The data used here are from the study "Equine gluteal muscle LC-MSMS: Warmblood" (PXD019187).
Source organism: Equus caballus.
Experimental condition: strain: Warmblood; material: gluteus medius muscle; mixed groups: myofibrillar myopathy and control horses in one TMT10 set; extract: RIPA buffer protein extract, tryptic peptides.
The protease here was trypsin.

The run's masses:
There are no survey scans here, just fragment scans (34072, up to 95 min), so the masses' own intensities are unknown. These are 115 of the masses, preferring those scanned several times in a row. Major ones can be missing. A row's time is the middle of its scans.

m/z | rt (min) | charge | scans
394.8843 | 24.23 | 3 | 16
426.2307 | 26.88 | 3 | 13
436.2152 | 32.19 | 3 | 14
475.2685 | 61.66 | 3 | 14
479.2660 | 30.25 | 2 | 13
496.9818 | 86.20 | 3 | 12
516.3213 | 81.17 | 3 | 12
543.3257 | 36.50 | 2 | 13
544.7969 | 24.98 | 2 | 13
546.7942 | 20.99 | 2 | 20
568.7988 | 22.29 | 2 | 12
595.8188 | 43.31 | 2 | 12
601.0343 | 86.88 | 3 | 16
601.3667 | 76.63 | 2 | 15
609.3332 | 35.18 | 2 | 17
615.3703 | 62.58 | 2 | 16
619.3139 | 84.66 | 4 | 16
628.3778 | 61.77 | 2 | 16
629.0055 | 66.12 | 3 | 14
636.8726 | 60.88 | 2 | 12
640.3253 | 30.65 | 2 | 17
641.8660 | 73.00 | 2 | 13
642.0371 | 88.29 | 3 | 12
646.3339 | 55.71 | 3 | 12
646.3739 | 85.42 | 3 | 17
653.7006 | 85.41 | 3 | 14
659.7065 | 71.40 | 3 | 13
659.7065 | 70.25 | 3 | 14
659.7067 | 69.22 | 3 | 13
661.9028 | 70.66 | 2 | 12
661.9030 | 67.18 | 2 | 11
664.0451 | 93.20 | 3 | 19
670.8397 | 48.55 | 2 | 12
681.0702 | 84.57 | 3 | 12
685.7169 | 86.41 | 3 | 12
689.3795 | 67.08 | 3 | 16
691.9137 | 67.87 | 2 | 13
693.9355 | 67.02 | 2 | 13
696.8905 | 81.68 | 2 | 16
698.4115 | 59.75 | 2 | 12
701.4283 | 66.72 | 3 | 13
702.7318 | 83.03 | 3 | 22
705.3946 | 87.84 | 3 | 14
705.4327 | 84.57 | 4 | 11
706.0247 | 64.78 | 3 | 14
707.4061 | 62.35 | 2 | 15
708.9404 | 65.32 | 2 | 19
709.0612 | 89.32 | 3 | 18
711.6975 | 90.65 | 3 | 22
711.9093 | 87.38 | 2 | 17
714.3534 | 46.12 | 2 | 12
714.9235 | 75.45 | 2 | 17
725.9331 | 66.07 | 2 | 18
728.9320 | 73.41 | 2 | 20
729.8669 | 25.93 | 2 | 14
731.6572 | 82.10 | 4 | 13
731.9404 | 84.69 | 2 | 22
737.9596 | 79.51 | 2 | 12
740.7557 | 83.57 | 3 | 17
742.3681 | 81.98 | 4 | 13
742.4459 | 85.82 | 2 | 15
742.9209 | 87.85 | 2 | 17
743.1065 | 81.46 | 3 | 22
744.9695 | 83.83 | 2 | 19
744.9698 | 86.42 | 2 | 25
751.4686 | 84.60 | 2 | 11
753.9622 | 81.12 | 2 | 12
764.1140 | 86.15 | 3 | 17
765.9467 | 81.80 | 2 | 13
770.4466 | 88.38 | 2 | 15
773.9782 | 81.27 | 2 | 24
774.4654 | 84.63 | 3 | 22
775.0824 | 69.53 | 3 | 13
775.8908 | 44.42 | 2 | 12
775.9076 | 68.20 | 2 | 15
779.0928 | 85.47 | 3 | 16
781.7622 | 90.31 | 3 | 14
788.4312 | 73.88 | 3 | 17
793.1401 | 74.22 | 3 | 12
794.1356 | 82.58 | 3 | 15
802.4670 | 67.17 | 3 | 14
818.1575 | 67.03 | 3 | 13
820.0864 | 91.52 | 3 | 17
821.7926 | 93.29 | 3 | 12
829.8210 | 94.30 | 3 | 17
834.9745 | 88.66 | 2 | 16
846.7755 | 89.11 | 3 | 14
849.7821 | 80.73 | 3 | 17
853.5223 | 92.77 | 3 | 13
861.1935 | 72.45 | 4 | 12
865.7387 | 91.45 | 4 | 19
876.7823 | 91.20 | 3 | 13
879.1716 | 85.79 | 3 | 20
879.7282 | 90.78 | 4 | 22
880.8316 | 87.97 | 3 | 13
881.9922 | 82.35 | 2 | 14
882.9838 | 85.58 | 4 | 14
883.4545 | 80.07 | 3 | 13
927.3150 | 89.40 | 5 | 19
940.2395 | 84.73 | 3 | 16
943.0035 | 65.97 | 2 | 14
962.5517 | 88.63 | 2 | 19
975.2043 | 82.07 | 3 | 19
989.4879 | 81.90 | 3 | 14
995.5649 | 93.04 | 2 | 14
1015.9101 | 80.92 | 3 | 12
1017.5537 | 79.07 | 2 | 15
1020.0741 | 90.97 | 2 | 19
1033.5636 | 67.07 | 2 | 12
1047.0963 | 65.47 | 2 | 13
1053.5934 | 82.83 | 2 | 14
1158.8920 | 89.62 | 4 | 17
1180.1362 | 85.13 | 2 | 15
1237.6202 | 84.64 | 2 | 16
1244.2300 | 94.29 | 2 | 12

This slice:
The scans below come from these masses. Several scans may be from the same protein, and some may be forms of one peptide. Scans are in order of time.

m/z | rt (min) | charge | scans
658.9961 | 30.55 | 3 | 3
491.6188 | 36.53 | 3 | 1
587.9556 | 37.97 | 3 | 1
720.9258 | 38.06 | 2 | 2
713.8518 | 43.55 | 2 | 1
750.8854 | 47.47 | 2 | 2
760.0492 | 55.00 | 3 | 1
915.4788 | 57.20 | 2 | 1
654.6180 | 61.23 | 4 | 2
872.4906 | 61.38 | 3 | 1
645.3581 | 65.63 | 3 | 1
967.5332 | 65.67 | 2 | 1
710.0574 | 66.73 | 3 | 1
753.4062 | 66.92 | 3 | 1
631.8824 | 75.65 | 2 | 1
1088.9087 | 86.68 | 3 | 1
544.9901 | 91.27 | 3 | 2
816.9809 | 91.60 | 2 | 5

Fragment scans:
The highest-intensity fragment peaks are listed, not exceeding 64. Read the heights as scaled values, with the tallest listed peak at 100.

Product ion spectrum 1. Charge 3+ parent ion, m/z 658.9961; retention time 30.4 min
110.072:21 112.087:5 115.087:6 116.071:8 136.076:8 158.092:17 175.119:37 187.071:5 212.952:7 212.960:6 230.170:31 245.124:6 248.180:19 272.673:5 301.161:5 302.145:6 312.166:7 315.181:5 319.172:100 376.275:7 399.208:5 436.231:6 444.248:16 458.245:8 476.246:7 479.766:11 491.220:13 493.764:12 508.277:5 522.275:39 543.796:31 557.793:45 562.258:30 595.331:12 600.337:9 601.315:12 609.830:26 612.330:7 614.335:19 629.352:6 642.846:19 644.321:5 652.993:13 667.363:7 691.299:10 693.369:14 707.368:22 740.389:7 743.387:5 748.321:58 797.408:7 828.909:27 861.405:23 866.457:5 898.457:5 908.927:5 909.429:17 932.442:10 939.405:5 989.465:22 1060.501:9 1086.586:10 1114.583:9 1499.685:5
Shortlist: {"(+229.16)-GREGQGTAGALGEAGDGSR": 0.99}
Labelled peaks: 112.087 = R-NH3 immonium; 158.092 = y1-NH3; 175.119 = y1; 187.071 = int(EG); 230.170 = whole tag; 245.124 = y2-NH3; 301.161 = y3-H2O; 302.145 = y3-NH3; 315.181 = b4++; 319.172 = y3; 399.208 = b6-NH3++; 458.245 = b7++; 491.220 = y5; 493.764 = b8++; 522.275 = b9++; 557.793 = b10++; 562.258 = y6; 612.330 = b4-NH3; 614.335 = b11++; 629.352 = b4; 642.846 = b12++; 652.993 = precursor-H2O+++; 691.299 = y7; 707.368 = b13++; 740.389 = b5-NH3; 748.321 = y8; 797.408 = b6-NH3; 828.909 = b16++; 861.405 = y9; 898.457 = b7-NH3; 932.442 = y10; 989.465 = y11; 1060.501 = y12; 1086.586 = a10; 1114.583 = b10

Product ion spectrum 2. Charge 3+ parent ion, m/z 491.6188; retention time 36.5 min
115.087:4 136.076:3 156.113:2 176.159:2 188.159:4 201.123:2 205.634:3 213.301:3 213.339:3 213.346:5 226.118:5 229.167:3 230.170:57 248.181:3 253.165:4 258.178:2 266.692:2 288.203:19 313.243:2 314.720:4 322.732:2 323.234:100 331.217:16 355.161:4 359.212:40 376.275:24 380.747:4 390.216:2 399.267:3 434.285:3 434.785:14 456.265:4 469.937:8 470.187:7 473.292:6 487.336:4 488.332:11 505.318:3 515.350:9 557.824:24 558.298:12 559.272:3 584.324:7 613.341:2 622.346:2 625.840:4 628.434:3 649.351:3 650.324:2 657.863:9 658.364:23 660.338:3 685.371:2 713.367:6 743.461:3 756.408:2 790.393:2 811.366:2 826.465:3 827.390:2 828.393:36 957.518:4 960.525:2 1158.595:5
Shortlist: {"(+229.16)-EPQEDLRK(+229.16)": 0.99}
Labelled peaks: 226.118 = int(PQ); 230.170 = whole tag; 258.178 = y2-NH3++; 266.692 = y2++; 314.720 = y3-NH3++; 323.234 = y3++; 331.217 = a1; 355.161 = int(PQE); 359.212 = b1; 376.275 = y1; 380.747 = y4++; 456.265 = b2; 470.187 = int(PQED); 515.350 = y2-NH3; 557.824 = y7++; 584.324 = b3; 628.434 = y3-NH3; 685.371 = a4; 713.367 = b4; 743.461 = y4-NH3; 811.366 = b5-NH3; 828.393 = b5

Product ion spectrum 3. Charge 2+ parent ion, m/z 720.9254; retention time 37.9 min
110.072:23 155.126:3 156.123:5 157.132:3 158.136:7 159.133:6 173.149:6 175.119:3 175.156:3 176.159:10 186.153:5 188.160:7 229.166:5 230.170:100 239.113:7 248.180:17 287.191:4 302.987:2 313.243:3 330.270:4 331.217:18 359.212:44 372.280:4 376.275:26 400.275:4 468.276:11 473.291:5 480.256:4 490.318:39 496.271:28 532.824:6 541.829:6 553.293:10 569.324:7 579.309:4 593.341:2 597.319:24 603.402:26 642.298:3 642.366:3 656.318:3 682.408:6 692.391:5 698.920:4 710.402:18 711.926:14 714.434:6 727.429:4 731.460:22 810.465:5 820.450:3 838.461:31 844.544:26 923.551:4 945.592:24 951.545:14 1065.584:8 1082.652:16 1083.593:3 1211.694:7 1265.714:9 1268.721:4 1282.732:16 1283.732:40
Shortlist: {"(+229.16)-EHTLQINK(+229.16)": 0.99}
Labelled peaks: 110.072 = H immonium; 230.170 = whole tag; 239.113 = int(HT); 331.217 = a1; 359.212 = b1; 376.275 = y1; 468.276 = a2; 480.256 = int(HTLQ); 490.318 = y2; 496.271 = b2; 532.824 = y7-H2O++; 541.829 = y7++; 569.324 = a3; 579.309 = b3-H2O; 597.319 = b3; 603.402 = y3; 682.408 = a4; 692.391 = b4-H2O; 710.402 = b4; 711.926 = precursor-H2O++; 714.434 = y4-NH3; 731.460 = y4; 810.465 = a5; 820.450 = b5-H2O; 838.461 = b5; 844.544 = y5; 923.551 = a6; 945.592 = y6; 951.545 = b6; 1065.584 = b7; 1082.652 = y7

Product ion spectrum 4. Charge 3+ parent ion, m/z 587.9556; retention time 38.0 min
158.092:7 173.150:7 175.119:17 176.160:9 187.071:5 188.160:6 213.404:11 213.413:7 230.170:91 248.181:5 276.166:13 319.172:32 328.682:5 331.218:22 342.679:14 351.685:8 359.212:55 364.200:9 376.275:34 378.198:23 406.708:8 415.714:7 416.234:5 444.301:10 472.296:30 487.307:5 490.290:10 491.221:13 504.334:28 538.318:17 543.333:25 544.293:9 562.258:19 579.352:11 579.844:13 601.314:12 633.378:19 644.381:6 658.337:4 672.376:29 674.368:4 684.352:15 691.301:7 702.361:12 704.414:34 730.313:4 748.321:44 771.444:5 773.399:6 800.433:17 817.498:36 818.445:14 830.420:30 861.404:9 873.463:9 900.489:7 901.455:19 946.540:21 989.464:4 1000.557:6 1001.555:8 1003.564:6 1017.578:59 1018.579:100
Against scan 1, the neutral mass is about 213.12 Da lighter. The peaks in common include that scan's y1, y3, y5, y6, y7, y8, y9 and y11. Shifted by that mass: scan 1's b4 to 416.234 (b2 here), b10 to 901.455 (b8 here).
Shortlist: {"(+229.16)-EGQGTAGALGEAGDGSR": 0.99}
Labelled peaks: 158.092 = y1-NH3; 175.119 = y1; 230.170 = whole tag; 319.172 = y3; 331.218 = a1; 359.212 = b1; 416.234 = b2; 491.221 = y5; 544.293 = b3; 562.258 = y6; 601.314 = b4; 674.368 = a5; 684.352 = b5-H2O; 691.301 = y7; 702.361 = b5; 730.313 = y8-H2O; 748.321 = y8; 773.399 = b6; 830.420 = b7; 861.404 = y9; 873.463 = a8; 901.455 = b8; 989.464 = y11

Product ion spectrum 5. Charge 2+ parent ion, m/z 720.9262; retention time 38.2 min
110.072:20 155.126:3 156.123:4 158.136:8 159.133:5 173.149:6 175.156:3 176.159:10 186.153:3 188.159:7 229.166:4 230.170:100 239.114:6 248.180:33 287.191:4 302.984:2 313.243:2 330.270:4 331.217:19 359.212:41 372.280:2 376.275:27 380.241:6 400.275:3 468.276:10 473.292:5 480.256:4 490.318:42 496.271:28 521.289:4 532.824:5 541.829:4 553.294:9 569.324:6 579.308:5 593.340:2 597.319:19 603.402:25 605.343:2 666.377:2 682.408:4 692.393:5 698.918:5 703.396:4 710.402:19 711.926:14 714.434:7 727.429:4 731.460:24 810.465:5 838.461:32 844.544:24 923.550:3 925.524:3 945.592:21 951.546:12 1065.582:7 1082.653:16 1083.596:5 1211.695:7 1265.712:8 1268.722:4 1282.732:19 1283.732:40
Same precursor as scan 3 and at about the same time. The peaks in common include scan 3's y1, y2, y3, y4, y5, y6, y7 and y7++.
Shortlist: {"(+229.16)-EHTLQINK(+229.16)": 0.99}
Labelled peaks: 110.072 = H immonium; 230.170 = whole tag; 239.114 = int(HT); 331.217 = a1; 359.212 = b1; 376.275 = y1; 468.276 = a2; 480.256 = int(HTLQ); 490.318 = y2; 496.271 = b2; 532.824 = y7-H2O++; 541.829 = y7++; 569.324 = a3; 579.308 = b3-H2O; 597.319 = b3; 603.402 = y3; 682.408 = a4; 692.393 = b4-H2O; 710.402 = b4; 711.926 = precursor-H2O++; 714.434 = y4-NH3; 731.460 = y4; 810.465 = a5; 838.461 = b5; 844.544 = y5; 923.550 = a6; 945.592 = y6; 951.546 = b6; 1065.582 = b7; 1082.653 = y7

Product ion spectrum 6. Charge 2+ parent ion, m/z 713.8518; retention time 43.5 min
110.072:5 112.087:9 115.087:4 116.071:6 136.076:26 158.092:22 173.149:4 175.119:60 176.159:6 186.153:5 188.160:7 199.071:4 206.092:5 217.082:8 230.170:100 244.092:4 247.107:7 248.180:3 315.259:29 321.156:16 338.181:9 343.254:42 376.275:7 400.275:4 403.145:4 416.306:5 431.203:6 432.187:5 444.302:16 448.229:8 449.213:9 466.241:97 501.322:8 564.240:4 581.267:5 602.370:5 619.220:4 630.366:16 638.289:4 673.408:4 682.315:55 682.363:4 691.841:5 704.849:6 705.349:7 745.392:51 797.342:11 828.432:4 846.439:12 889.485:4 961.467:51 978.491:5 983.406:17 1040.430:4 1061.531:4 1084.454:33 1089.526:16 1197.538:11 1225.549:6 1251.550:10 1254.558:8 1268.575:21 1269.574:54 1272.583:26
Shortlist: {"(+229.16)-LTGEDTDQYR": 0.99}
Labelled peaks: 112.087 = R-NH3 immonium; 136.076 = Y immonium; 158.092 = y1-NH3; 175.119 = y1; 199.071 = int(DT-H2O); 217.082 = int(DT); 230.170 = whole tag; 244.092 = int(DQ); 315.259 = a1; 321.156 = y2-NH3; 338.181 = y2; 343.254 = b1; 403.145 = int(TGED); 416.306 = a2; 444.302 = b2; 448.229 = y3-H2O; 449.213 = y3-NH3; 466.241 = y3; 501.322 = b3; 564.240 = y4-NH3; 581.267 = y4; 602.370 = a4; 630.366 = b4; 682.315 = y5; 704.849 = precursor-H2O++; 705.349 = precursor-H2O++ 13C; 745.392 = b5; 797.342 = y6; 828.432 = b6-H2O; 846.439 = b6; 961.467 = b7; 983.406 = y8; 1061.531 = a8; 1084.454 = y9; 1089.526 = b8

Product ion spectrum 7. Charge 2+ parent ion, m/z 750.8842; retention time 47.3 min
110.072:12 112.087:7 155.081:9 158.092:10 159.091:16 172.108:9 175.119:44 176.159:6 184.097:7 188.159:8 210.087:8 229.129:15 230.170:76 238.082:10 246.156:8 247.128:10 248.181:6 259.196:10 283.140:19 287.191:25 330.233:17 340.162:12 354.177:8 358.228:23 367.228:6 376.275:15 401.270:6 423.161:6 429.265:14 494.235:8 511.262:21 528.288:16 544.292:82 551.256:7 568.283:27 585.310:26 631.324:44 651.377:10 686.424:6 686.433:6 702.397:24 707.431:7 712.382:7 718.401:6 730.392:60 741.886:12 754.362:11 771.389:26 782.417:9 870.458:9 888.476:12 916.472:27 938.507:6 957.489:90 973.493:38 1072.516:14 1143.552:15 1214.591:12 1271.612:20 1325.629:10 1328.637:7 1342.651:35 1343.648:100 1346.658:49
Shortlist: {"(+229.16)-GAADSVWGPGQAR": 0.99}
Labelled peaks: 112.087 = R-NH3 immonium; 155.081 = int(GP); 158.092 = y1-NH3; 159.091 = W immonium; 175.119 = y1; 229.129 = y2-NH3; 230.170 = whole tag; 246.156 = y2; 259.196 = a1; 283.140 = int(PGQ); 287.191 = b1; 330.233 = a2; 340.162 = int(GPGQ); 354.177 = int(PGQA); 358.228 = b2; 401.270 = a3; 429.265 = b3; 511.262 = y5-NH3; 528.288 = y5; 544.292 = b4; 568.283 = y6-NH3; 585.310 = y6; 631.324 = b5; 702.397 = a6; 712.382 = b6-H2O; 730.392 = b6; 741.886 = precursor-H2O++; 754.362 = y7-NH3; 771.389 = y7; 870.458 = y8; 888.476 = a7; 916.472 = b7; 957.489 = y9; 973.493 = b8; 1072.516 = y10; 1143.552 = y11; 1214.591 = y12

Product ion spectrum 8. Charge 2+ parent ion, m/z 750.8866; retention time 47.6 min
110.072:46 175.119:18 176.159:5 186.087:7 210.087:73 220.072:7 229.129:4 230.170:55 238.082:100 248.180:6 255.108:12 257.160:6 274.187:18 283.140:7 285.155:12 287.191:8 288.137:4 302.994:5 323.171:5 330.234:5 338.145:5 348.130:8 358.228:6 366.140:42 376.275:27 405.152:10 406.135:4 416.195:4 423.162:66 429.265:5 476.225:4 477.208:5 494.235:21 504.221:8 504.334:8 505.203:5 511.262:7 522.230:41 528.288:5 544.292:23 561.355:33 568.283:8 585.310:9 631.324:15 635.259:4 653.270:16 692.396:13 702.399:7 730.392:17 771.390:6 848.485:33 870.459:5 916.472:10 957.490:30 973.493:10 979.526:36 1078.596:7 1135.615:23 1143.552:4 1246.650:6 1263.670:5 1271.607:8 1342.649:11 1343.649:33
The same precursor as scan 7 and at about the same time. The peaks in common include scan 7's b8, y1, y5, y6, y7, y8, y9 and y11.
Shortlist: {"(+229.16)-GAADSVWGPGQAR": 0.99}
Labelled peaks: 175.119 = y1; 229.129 = y2-NH3; 230.170 = whole tag; 287.191 = b1; 330.234 = a2; 358.228 = b2; 429.265 = b3; 511.262 = y5-NH3; 528.288 = y5; 544.292 = b4; 568.283 = y6-NH3; 585.310 = y6; 631.324 = b5; 702.399 = a6; 730.392 = b6; 771.390 = y7; 870.459 = y8; 916.472 = b7; 957.490 = y9; 973.493 = b8; 1143.552 = y11

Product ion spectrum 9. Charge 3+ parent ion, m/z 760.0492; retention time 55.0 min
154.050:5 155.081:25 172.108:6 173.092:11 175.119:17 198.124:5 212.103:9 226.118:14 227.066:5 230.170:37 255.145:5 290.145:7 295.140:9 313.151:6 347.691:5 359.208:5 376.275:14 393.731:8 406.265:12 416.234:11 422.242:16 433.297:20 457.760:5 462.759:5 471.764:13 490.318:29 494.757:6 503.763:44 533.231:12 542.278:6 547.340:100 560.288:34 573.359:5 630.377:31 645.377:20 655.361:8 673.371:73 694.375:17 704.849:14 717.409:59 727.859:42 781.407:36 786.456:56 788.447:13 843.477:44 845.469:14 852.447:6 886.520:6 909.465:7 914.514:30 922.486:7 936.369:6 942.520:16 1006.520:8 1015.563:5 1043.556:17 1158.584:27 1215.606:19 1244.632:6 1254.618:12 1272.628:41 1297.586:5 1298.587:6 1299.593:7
Shortlist: {"(+229.16)-GEGSLLGAEDGGPGASM(+15.99)GGGK(+229.16)": 0.99}
Labelled peaks: 155.081 = int(GP); 212.103 = int(GGP); 226.118 = int(PGA); 230.170 = whole tag; 313.151 = int(PGAS); 347.691 = y5++; 376.275 = y1; 416.234 = b2; 433.297 = y2; 471.764 = y9-CH4SO++; 490.318 = y3; 494.757 = y9-H2O++; 503.763 = y9++; 542.278 = b4-H2O; 547.340 = y4; 560.288 = b4; 630.377 = y5-CH4SO; 645.377 = a5; 655.361 = b5-H2O; 673.371 = b5; 694.375 = y5; 717.409 = y6-CH4SO; 781.407 = y6; 786.456 = b6; 788.447 = y7-CH4SO; 843.477 = b7; 845.469 = y8-CH4SO; 852.447 = y7; 886.520 = a8; 909.465 = y8; 914.514 = b8; 942.520 = y9-CH4SO; 1006.520 = y9; 1015.563 = a9; 1043.556 = b9; 1158.584 = b10; 1215.606 = b11; 1244.632 = a12; 1254.618 = b12-H2O; 1272.628 = b12

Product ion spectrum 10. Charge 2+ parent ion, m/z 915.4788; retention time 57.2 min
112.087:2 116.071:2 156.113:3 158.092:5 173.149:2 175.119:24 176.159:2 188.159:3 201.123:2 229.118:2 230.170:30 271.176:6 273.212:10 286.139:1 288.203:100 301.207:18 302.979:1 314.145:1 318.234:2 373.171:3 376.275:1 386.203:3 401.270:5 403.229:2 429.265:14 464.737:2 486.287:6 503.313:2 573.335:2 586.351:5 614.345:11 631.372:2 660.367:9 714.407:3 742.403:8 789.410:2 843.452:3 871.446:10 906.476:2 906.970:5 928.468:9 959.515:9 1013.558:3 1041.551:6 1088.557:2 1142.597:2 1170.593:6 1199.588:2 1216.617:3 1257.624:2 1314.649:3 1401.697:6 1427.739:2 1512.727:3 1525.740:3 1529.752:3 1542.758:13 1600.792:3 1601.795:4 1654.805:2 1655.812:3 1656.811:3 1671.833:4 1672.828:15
Shortlist: {"(+229.16)-AQGQQEGLESGLDLR": 0.99}
Labelled peaks: 112.087 = R-NH3 immonium; 158.092 = y1-NH3; 175.119 = y1; 201.123 = int(LD-CO); 229.118 = int(LD); 230.170 = whole tag; 271.176 = y2-NH3; 273.212 = a1; 286.139 = int(GLD); 288.203 = y2; 301.207 = b1; 314.145 = int(QGQ); 373.171 = int(SGLD); 386.203 = y3-NH3; 401.270 = a2; 403.229 = y3; 429.265 = b2; 486.287 = b3; 573.335 = y5; 586.351 = a4; 614.345 = b4; 660.367 = y6; 714.407 = a5; 742.403 = b5; 789.410 = y7; 843.452 = a6; 871.446 = b6; 906.476 = precursor-H2O++; 906.970 = precursor-NH3++; 928.468 = b7; 959.515 = y9; 1013.558 = a8; 1041.551 = b8; 1088.557 = y10; 1142.597 = a9; 1170.593 = b9; 1199.588 = y11-NH3; 1216.617 = y11; 1257.624 = b10; 1314.649 = b11; 1401.697 = y13; 1427.739 = b12; 1512.727 = y14-NH3; 1525.740 = b13-NH3; 1529.752 = y14; 1542.758 = b13

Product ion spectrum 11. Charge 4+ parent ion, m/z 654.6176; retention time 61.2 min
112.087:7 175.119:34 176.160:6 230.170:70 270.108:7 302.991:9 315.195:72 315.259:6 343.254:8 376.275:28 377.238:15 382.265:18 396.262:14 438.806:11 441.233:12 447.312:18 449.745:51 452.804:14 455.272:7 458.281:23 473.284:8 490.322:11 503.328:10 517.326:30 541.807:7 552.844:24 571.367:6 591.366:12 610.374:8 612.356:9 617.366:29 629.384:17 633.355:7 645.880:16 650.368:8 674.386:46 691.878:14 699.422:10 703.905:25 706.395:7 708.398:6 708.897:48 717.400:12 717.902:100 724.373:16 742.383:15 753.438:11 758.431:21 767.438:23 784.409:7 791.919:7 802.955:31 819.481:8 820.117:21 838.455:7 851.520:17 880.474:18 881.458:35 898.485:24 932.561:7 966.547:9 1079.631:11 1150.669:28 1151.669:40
Shortlist: {"(+229.16)-K(+229.16)GFLEAEGGSVALPGDGQLRR": 0.99}
Labelled peaks: 112.087 = R-NH3 immonium; 175.119 = y1; 230.170 = whole tag; 270.108 = int(PGD); 315.195 = y5++; 396.262 = b3++; 441.233 = y8-NH3++; 449.745 = y8++; 452.804 = b4++; 455.272 = int(GQLR); 517.326 = b5++; 541.807 = y10++; 552.844 = b6++; 612.356 = y5-NH3; 617.366 = b7++; 629.384 = y5; 645.880 = b8++; 650.368 = precursor-NH3++++; 674.386 = b9++; 691.878 = y14++; 708.897 = b10-H2O++; 717.902 = b10++; 758.431 = b11-H2O++; 767.438 = b11++; 784.409 = y7-NH3; 791.919 = y16++; 802.955 = b12++; 880.474 = y8-H2O; 881.458 = y8-NH3; 898.485 = y8
Apparently also in the isolation window: (+229.16)-LDLQYAK(+229.16) [z=2] - 376.275 = y1; 447.312 = y2; 458.281 = b2; 571.367 = b3; 610.374 = y3; 699.422 = b4; 851.520 = y5; 966.547 = y6

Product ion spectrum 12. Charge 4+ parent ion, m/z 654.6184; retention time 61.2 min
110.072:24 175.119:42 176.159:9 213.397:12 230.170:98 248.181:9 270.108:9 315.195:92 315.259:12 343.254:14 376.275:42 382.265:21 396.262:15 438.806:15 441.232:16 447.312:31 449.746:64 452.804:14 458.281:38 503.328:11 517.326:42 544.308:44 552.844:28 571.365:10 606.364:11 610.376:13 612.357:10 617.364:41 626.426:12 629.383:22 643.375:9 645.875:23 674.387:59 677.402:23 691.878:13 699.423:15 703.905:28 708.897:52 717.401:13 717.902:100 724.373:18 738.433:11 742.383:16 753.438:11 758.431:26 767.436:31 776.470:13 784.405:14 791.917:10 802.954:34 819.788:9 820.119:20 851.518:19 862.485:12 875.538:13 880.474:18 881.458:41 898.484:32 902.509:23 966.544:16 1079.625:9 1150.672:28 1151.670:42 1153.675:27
Same precursor as scan 11 and at about the same time. Shared peaks include scan 11's b12++, y1, y5, y5++, y8, y8++, y14++ and y16++.
Shortlist: {"(+229.16)-K(+229.16)GFLEAEGGSVALPGDGQLRR": 0.99}
Labelled peaks: 175.119 = y1; 230.170 = whole tag; 270.108 = int(PGD); 315.195 = y5++; 396.262 = b3++; 441.232 = y8-NH3++; 449.746 = y8++; 452.804 = b4++; 517.326 = b5++; 552.844 = b6++; 612.357 = y5-NH3; 617.364 = b7++; 629.383 = y5; 645.875 = b8++; 674.387 = b9++; 691.878 = y14++; 708.897 = b10-H2O++; 717.902 = b10++; 758.431 = b11-H2O++; 767.436 = b11++; 784.405 = y7-NH3; 791.917 = y16++; 802.954 = b12++; 880.474 = y8-H2O; 881.458 = y8-NH3; 898.484 = y8
Apparently also in the isolation window: (+229.16)-LDLQYAK(+229.16) [z=2] - 376.275 = y1; 447.312 = y2; 458.281 = b2; 571.365 = b3; 610.376 = y3; 699.423 = b4; 738.433 = y4; 851.518 = y5; 862.485 = b5; 966.544 = y6

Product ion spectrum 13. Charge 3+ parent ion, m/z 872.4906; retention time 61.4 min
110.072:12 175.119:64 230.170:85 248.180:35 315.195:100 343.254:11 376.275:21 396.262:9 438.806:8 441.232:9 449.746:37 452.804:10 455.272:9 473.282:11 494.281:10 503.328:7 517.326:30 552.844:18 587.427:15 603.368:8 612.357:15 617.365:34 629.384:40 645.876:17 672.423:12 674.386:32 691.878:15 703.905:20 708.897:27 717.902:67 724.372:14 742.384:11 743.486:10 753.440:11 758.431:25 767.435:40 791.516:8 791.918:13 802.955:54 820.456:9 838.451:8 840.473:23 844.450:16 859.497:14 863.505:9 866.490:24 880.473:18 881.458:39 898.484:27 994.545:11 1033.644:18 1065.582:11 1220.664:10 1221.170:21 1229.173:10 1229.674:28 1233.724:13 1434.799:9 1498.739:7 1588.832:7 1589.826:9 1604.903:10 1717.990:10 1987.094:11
Same neutral mass as scan 12, in a different charge state and at about the same time. Recurring here: that scan's b12++, y1, y5, y5++, y8, y8++, y14++ and y16++.
Shortlist: {"(+229.16)-K(+229.16)GFLEAEGGSVALPGDGQLRR": 0.99}
Labelled peaks: 175.119 = y1; 230.170 = whole tag; 315.195 = y5++; 396.262 = b3++; 441.232 = y8-NH3++; 449.746 = y8++; 452.804 = b4++; 455.272 = int(GQLR); 517.326 = b5++; 552.844 = b6++; 587.427 = b1; 612.357 = y5-NH3; 617.365 = b7++; 629.384 = y5; 645.876 = b8++; 674.386 = b9++; 691.878 = y14++; 708.897 = b10-H2O++; 717.902 = b10++; 758.431 = b11-H2O++; 767.435 = b11++; 791.516 = b3; 791.918 = y16++; 802.955 = b12++; 859.497 = b13++; 866.490 = precursor-H2O+++; 880.473 = y8-H2O; 881.458 = y8-NH3; 898.484 = y8; 994.545 = y9-NH3; 1033.644 = b5; 1065.582 = y10-NH3; 1221.170 = b20++; 1233.724 = b7; 1434.799 = b10; 1604.903 = b12; 1717.990 = b13; 1987.094 = b16

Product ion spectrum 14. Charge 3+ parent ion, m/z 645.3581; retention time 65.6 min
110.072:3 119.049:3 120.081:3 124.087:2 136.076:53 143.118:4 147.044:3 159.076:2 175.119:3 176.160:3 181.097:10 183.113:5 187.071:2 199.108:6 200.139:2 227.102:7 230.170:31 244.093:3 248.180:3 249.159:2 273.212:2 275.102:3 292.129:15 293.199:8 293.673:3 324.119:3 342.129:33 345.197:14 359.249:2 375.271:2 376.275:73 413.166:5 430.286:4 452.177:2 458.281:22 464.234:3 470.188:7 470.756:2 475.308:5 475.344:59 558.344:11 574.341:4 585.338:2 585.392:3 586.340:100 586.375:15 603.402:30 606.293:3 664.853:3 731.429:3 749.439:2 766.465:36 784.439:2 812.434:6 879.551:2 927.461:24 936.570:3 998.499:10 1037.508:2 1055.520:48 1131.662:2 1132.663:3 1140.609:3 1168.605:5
Shortlist: {"(+229.16)-DLQPEDAGIYQVK(+229.16)": 0.99}
Labelled peaks: 136.076 = Y immonium; 159.076 = int(DA-CO); 187.071 = int(DA); 199.108 = int(PE-CO); 227.102 = int(PE); 230.170 = whole tag; 244.093 = int(DAG); 292.129 = int(YQ); 324.119 = int(PED-H2O); 342.129 = int(PED); 345.197 = b1; 359.249 = y1-NH3; 376.275 = y1; 413.166 = int(PEDA); 430.286 = a2; 458.281 = b2; 470.188 = int(QPED); 475.344 = y2; 558.344 = a3; 585.392 = y3-H2O; 586.340 = b3; 586.375 = y3-NH3; 603.402 = y3; 749.439 = y4-NH3; 766.465 = y4; 784.439 = a5; 812.434 = b5; 879.551 = y5; 927.461 = b6; 936.570 = y6; 998.499 = b7; 1037.508 = b8-H2O; 1055.520 = b8; 1140.609 = a9; 1168.605 = b9

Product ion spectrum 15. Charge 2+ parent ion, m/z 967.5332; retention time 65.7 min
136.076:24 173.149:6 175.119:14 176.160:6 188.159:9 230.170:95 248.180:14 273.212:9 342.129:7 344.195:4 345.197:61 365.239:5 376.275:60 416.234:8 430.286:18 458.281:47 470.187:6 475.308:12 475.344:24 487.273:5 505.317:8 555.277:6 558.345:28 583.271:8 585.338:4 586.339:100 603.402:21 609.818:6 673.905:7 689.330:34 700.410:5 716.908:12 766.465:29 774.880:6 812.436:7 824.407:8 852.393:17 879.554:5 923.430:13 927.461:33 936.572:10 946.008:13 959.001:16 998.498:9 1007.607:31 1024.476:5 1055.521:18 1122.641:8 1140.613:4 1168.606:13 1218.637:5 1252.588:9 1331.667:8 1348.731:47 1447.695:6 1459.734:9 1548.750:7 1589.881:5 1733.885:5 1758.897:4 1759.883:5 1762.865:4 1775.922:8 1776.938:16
Same neutral mass as scan 14, in a different charge state and at about the same time. Recurring here: that scan's b8, b9, y1, y2, y3, y4, y5 and y6.
Shortlist: {"(+229.16)-DLQPEDAGIYQVK(+229.16)": 0.99}
Labelled peaks: 136.076 = Y immonium; 230.170 = whole tag; 342.129 = int(PED); 345.197 = b1; 376.275 = y1; 430.286 = a2; 458.281 = b2; 470.187 = int(QPED); 475.344 = y2; 558.345 = a3; 583.271 = int(PEDAGI); 586.339 = b3; 603.402 = y3; 766.465 = y4; 812.436 = b5; 879.554 = y5; 927.461 = b6; 936.572 = y6; 998.498 = b7; 1007.607 = y7; 1055.521 = b8; 1122.641 = y8; 1140.613 = a9; 1168.606 = b9; 1331.667 = b10; 1348.731 = y10; 1459.734 = b11; 1589.881 = y12

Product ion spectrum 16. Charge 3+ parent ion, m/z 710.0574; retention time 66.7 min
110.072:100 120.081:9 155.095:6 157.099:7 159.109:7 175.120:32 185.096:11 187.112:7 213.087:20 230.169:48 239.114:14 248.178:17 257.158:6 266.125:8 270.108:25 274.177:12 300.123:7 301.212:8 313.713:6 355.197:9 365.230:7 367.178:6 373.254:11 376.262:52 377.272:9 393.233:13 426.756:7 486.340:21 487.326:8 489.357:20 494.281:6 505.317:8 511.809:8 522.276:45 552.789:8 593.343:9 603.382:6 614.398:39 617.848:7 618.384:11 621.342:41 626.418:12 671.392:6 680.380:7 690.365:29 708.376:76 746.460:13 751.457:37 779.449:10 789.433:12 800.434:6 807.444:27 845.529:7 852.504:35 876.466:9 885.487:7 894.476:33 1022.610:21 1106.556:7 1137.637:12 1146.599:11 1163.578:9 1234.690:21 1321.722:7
Shortlist: {"(+229.16)-YEVSVSPDGLTHQLVVR": 0.99}
Labelled peaks: 110.072 = H immonium; 175.120 = y1; 213.087 = int(PD); 230.169 = whole tag; 239.114 = int(TH); 257.158 = y2-NH3; 266.125 = int(HQ); 270.108 = int(PDG); 373.254 = y3; 393.233 = b1; 426.756 = y7++; 486.340 = y4; 494.281 = a2; 511.809 = y9++; 522.276 = b2; 614.398 = y5; 617.848 = y11++; 621.342 = b3; 680.380 = a4; 690.365 = b4-H2O; 708.376 = b4; 751.457 = y6; 779.449 = a5; 789.433 = b5-H2O; 807.444 = b5; 852.504 = y7; 876.466 = b6-H2O; 894.476 = b6; 1022.610 = y9; 1106.556 = b8; 1137.637 = y10; 1163.578 = b9; 1234.690 = y11; 1321.722 = y12

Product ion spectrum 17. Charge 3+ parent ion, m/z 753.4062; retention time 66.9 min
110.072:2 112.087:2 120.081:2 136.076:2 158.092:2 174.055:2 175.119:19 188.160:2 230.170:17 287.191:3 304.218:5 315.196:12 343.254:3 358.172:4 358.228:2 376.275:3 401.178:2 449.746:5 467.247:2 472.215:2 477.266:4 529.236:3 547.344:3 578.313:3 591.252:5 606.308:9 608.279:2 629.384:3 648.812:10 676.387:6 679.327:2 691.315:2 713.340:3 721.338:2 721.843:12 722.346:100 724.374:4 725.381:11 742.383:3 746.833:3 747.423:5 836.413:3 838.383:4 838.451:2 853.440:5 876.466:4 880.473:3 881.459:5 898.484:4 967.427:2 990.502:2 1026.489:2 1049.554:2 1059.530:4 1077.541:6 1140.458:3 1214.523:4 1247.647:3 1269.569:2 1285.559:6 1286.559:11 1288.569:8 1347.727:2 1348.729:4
Relative to scan 11, this peptide measures about 357.24 Da lighter. The peaks in common include that scan's y1, y5, y5++, y8 and y8++.
Shortlist: {"(+229.16)-GFLEAEGGSVALPGDGQLRR": 0.99}
Labelled peaks: 112.087 = R-NH3 immonium; 120.081 = F immonium; 158.092 = y1-NH3; 175.119 = y1; 230.170 = whole tag; 287.191 = b1; 315.196 = y5++; 449.746 = y8++; 547.344 = b3; 629.384 = y5; 676.387 = b4; 747.423 = b5; 876.466 = b6; 880.473 = y8-H2O; 881.459 = y8-NH3; 898.484 = y8; 990.502 = b8; 1059.530 = b9-H2O; 1077.541 = b9; 1247.647 = b11

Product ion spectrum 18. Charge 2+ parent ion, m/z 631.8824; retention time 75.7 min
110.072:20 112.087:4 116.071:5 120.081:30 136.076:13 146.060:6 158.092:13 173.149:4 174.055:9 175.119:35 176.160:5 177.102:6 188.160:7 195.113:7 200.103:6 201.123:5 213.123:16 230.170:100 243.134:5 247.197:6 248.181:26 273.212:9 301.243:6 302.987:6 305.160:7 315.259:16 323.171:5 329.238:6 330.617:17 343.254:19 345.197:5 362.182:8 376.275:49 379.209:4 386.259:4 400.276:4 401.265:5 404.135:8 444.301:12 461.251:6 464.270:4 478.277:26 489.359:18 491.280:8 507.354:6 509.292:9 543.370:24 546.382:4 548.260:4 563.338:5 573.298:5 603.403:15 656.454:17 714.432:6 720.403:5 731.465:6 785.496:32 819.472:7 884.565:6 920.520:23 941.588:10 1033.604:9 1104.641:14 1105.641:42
Shortlist: {"(+229.16)-LTVIEVGFR": 0.99}
Labelled peaks: 112.087 = R-NH3 immonium; 120.081 = F immonium; 158.092 = y1-NH3; 175.119 = y1; 230.170 = whole tag; 305.160 = y2-NH3; 315.259 = a1; 343.254 = b1; 362.182 = y3-NH3; 379.209 = y3; 444.301 = b2; 461.251 = y4-NH3; 478.277 = y4; 543.370 = b3; 656.454 = b4; 720.403 = y6; 785.496 = b5; 819.472 = y7; 884.565 = b6; 920.520 = y8; 941.588 = b7

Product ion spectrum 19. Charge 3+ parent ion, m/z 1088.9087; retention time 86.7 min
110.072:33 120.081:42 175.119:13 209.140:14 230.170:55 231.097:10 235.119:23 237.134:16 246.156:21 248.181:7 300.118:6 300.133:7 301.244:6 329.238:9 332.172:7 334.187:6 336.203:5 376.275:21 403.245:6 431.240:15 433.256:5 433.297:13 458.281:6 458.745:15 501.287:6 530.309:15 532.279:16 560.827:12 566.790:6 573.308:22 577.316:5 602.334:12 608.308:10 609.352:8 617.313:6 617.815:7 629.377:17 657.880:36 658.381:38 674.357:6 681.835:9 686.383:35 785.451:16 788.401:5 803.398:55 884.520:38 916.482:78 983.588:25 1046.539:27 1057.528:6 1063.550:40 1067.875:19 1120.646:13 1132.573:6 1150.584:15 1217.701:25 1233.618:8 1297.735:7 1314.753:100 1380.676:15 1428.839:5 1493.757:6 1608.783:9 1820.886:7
Shortlist: {"(+229.16)-VEDTEIFSTELDASAIPPHVVVPLTEAR": 0.99}
Labelled peaks: 110.072 = H immonium; 120.081 = F immonium; 175.119 = y1; 209.140 = int(HV-CO); 230.170 = whole tag; 231.097 = int(TE); 235.119 = int(PH); 237.134 = int(HV); 246.156 = y2; 301.244 = a1; 329.238 = b1; 332.172 = int(PPH); 334.187 = int(PHV); 336.203 = int(HVV); 431.240 = int(PPHV); 433.256 = int(PHVV); 458.281 = b2; 530.309 = int(PPHVV); 560.827 = y10++; 573.308 = b3; 609.352 = y11++; 629.377 = int(PPHVVV); 657.880 = y12++; 658.381 = y12++ 13C; 674.357 = b4; 686.383 = y6; 785.451 = y7; 803.398 = b5; 884.520 = y8; 916.482 = b6; 983.588 = y9; 1063.550 = b7; 1120.646 = y10; 1132.573 = b8-H2O; 1150.584 = b8; 1217.701 = y11; 1233.618 = b9-H2O; 1297.735 = y12-NH3; 1314.753 = y12; 1380.676 = b10; 1493.757 = b11; 1608.783 = b12

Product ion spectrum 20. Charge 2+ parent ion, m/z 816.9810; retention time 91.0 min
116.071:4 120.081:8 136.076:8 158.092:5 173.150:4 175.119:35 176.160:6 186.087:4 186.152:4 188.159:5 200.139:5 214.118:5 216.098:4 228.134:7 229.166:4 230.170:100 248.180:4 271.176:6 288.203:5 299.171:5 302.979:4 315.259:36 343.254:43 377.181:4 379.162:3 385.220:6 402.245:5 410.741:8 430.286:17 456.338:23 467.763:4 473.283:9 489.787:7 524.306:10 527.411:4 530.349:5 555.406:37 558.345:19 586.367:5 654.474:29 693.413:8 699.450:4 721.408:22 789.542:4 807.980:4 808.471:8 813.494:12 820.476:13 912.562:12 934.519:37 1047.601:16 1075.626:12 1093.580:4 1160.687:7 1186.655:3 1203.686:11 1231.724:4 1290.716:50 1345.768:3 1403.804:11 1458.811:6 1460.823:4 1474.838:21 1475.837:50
Shortlist: {"(+229.16)-ISQYVNILANLR": 0.99}
Labelled peaks: 136.076 = Y immonium; 158.092 = y1-NH3; 175.119 = y1; 186.087 = int(AN); 200.139 = int(NI-CO); 214.118 = int(VN); 216.098 = int(SQ); 228.134 = int(NI); 230.170 = whole tag; 271.176 = y2-NH3; 288.203 = y2; 299.171 = int(LAN); 315.259 = a1; 343.254 = b1; 377.181 = int(YVN); 379.162 = int(SQY); 385.220 = y3-NH3; 402.245 = y3; 430.286 = b2; 473.283 = y4; 530.349 = a3; 558.345 = b3; 586.367 = y5; 693.413 = a4; 699.450 = y6; 721.408 = b4; 807.980 = precursor-H2O++; 808.471 = precursor-NH3++; 813.494 = y7; 820.476 = b5; 912.562 = y8; 934.519 = b6; 1047.601 = b7; 1075.626 = y9; 1160.687 = b8; 1186.655 = y10-NH3; 1203.686 = y10; 1231.724 = b9; 1290.716 = y11; 1345.768 = b10

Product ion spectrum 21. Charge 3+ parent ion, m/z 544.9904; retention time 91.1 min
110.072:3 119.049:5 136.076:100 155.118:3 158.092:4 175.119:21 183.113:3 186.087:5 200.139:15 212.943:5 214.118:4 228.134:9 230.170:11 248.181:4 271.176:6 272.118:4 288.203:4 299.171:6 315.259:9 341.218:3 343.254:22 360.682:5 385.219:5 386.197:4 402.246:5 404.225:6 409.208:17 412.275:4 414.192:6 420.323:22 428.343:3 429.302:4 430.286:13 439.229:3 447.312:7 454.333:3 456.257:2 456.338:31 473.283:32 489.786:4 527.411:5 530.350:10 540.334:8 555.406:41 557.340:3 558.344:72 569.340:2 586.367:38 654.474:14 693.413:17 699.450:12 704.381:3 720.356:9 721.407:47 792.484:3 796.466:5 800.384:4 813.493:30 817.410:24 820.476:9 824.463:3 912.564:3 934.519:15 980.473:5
The same neutral mass as scan 20, at another charge and at about the same time. Shared peaks include scan 20's y1, y2, y3, y4, y5, y6, y7 and y8.
Shortlist: {"(+229.16)-ISQYVNILANLR": 0.99}
Labelled peaks: 136.076 = Y immonium; 158.092 = y1-NH3; 175.119 = y1; 186.087 = int(AN); 200.139 = int(NI-CO); 214.118 = int(VN); 228.134 = int(NI); 230.170 = whole tag; 271.176 = y2-NH3; 288.203 = y2; 299.171 = int(LAN); 315.259 = a1; 341.218 = int(NIL); 343.254 = b1; 385.219 = y3-NH3; 402.246 = y3; 412.275 = b2-H2O; 430.286 = b2; 456.257 = y4-NH3; 473.283 = y4; 530.350 = a3; 540.334 = b3-H2O; 558.344 = b3; 569.340 = y5-NH3; 586.367 = y5; 693.413 = a4; 699.450 = y6; 704.381 = b4-NH3; 721.407 = b4; 792.484 = a5; 796.466 = y7-NH3; 813.493 = y7; 820.476 = b5; 912.564 = y8; 934.519 = b6

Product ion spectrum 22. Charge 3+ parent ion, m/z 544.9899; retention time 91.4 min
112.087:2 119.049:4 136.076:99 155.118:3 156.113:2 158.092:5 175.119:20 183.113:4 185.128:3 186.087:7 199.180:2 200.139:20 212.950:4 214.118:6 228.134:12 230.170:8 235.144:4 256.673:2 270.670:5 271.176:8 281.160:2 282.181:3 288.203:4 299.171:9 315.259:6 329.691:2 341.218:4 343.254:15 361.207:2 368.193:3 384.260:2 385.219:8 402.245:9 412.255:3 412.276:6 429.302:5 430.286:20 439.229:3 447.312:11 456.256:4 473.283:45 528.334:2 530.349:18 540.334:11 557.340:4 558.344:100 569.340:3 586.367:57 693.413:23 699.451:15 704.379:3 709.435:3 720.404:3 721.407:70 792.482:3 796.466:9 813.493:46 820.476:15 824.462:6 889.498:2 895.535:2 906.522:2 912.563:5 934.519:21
The same neutral mass as scan 20, in a different charge state and at about the same time. Recurring here: that scan's y1, y2, y3, y4, y5, y6, y7 and y8.
Shortlist: {"(+229.16)-ISQYVNILANLR": 0.99}
Labelled peaks: 112.087 = R-NH3 immonium; 136.076 = Y immonium; 158.092 = y1-NH3; 175.119 = y1; 185.128 = int(LA); 186.087 = int(AN); 200.139 = int(NI-CO); 214.118 = int(VN); 228.134 = int(NI); 230.170 = whole tag; 271.176 = y2-NH3; 288.203 = y2; 299.171 = int(LAN); 315.259 = a1; 341.218 = int(NIL); 343.254 = b1; 385.219 = y3-NH3; 402.245 = y3; 412.255 = int(NILA); 412.276 = b2-H2O; 430.286 = b2; 456.256 = y4-NH3; 473.283 = y4; 530.349 = a3; 540.334 = b3-H2O; 558.344 = b3; 569.340 = y5-NH3; 586.367 = y5; 693.413 = a4; 699.451 = y6; 704.379 = b4-NH3; 721.407 = b4; 792.482 = a5; 796.466 = y7-NH3; 813.493 = y7; 820.476 = b5; 895.535 = y8-NH3; 906.522 = a6; 912.563 = y8; 934.519 = b6

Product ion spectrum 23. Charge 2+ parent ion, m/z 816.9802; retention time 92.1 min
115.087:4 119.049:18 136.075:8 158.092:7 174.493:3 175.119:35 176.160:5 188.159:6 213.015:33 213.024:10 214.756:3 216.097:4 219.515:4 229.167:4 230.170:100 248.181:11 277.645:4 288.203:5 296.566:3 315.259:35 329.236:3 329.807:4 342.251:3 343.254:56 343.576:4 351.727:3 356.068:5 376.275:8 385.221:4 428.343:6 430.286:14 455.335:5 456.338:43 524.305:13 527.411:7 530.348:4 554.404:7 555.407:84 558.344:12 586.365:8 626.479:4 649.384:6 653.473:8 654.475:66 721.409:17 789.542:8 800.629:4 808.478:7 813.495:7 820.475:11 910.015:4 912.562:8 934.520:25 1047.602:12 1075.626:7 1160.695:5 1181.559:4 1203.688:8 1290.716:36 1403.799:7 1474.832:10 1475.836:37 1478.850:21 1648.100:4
The same precursor as scan 20. Recurring here: that scan's y1, y2, y5, y7, y8, y9, y10 and y11.
Shortlist: {"(+229.16)-ISQYVNILANLR": 0.99}
Labelled peaks: 136.075 = Y immonium; 158.092 = y1-NH3; 175.119 = y1; 230.170 = whole tag; 288.203 = y2; 315.259 = a1; 343.254 = b1; 385.221 = y3-NH3; 430.286 = b2; 530.348 = a3; 558.344 = b3; 586.365 = y5; 721.409 = b4; 808.478 = precursor-NH3++; 813.495 = y7; 820.475 = b5; 912.562 = y8; 934.520 = b6; 1047.602 = b7; 1075.626 = y9; 1160.695 = b8; 1203.688 = y10; 1290.716 = y11

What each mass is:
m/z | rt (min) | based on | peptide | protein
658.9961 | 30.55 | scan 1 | (+229.16)-GREGQGTAGALGEAGDGSR | Immunoglobulin-like and fibronectin type III domain-containing protein 1 (A0A3Q2HDI2)
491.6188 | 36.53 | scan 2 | (+229.16)-EPQEDLRK(+229.16) | Immunoglobulin-like and fibronectin type III domain-containing protein 1 (A0A3Q2HDI2)
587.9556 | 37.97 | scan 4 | (+229.16)-EGQGTAGALGEAGDGSR | Immunoglobulin-like and fibronectin type III domain-containing protein 1 (A0A3Q2HDI2)
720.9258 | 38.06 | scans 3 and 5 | (+229.16)-EHTLQINK(+229.16) | Immunoglobulin-like and fibronectin type III domain-containing protein 1 (A0A3Q2HDI2)
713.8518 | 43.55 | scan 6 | (+229.16)-LTGEDTDQYR | Immunoglobulin-like and fibronectin type III domain-containing protein 1 (A0A3Q2HDI2)
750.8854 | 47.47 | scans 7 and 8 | (+229.16)-GAADSVWGPGQAR | Immunoglobulin-like and fibronectin type III domain-containing protein 1 (A0A3Q2HDI2)
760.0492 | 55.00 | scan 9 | (+229.16)-GEGSLLGAEDGGPGASM(+15.99)GGGK(+229.16) | Immunoglobulin-like and fibronectin type III domain-containing protein 1 (A0A3Q2HDI2)
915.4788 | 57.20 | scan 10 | (+229.16)-AQGQQEGLESGLDLR | Immunoglobulin-like and fibronectin type III domain-containing protein 1 (A0A3Q2HDI2)
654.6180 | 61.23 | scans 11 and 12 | (+229.16)-K(+229.16)GFLEAEGGSVALPGDGQLRR | Immunoglobulin-like and fibronectin type III domain-containing protein 1 (A0A3Q2HDI2)
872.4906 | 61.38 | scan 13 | (+229.16)-K(+229.16)GFLEAEGGSVALPGDGQLRR | Immunoglobulin-like and fibronectin type III domain-containing protein 1 (A0A3Q2HDI2)
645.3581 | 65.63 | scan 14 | (+229.16)-DLQPEDAGIYQVK(+229.16) | Immunoglobulin-like and fibronectin type III domain-containing protein 1 (A0A3Q2HDI2)
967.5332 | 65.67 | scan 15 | (+229.16)-DLQPEDAGIYQVK(+229.16) | Immunoglobulin-like and fibronectin type III domain-containing protein 1 (A0A3Q2HDI2)
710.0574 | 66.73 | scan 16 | (+229.16)-YEVSVSPDGLTHQLVVR | Immunoglobulin-like and fibronectin type III domain-containing protein 1 (A0A3Q2HDI2)
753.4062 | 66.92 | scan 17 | (+229.16)-GFLEAEGGSVALPGDGQLRR | Immunoglobulin-like and fibronectin type III domain-containing protein 1 (A0A3Q2HDI2)
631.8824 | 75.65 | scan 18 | (+229.16)-LTVIEVGFR | Immunoglobulin-like and fibronectin type III domain-containing protein 1 (A0A3Q2HDI2)
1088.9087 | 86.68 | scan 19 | (+229.16)-VEDTEIFSTELDASAIPPHVVVPLTEAR | Immunoglobulin-like and fibronectin type III domain-containing protein 1 (A0A3Q2HDI2)
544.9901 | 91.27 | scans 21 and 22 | (+229.16)-ISQYVNILANLR | Immunoglobulin-like and fibronectin type III domain-containing protein 1 (A0A3Q2HDI2)
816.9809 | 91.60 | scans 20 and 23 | (+229.16)-ISQYVNILANLR | Immunoglobulin-like and fibronectin type III domain-containing protein 1 (A0A3Q2HDI2)

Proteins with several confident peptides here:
- Scans 1, 2, 3, 4, 5, 6, 7, 8, 9, 10, 11, 12, 13, 14, 15, 16, 17, 18, 19, 20, 21, 22 and 23: 15 peptides of Immunoglobulin-like and fibronectin type III domain-containing protein 1 (A0A3Q2HDI2). These scans cover residues 86-103, 119-127, 135-142, 210-221, 280-320, 355-371, 478-511, 523-537, 744-764 and 788-806 of its 2645 residues.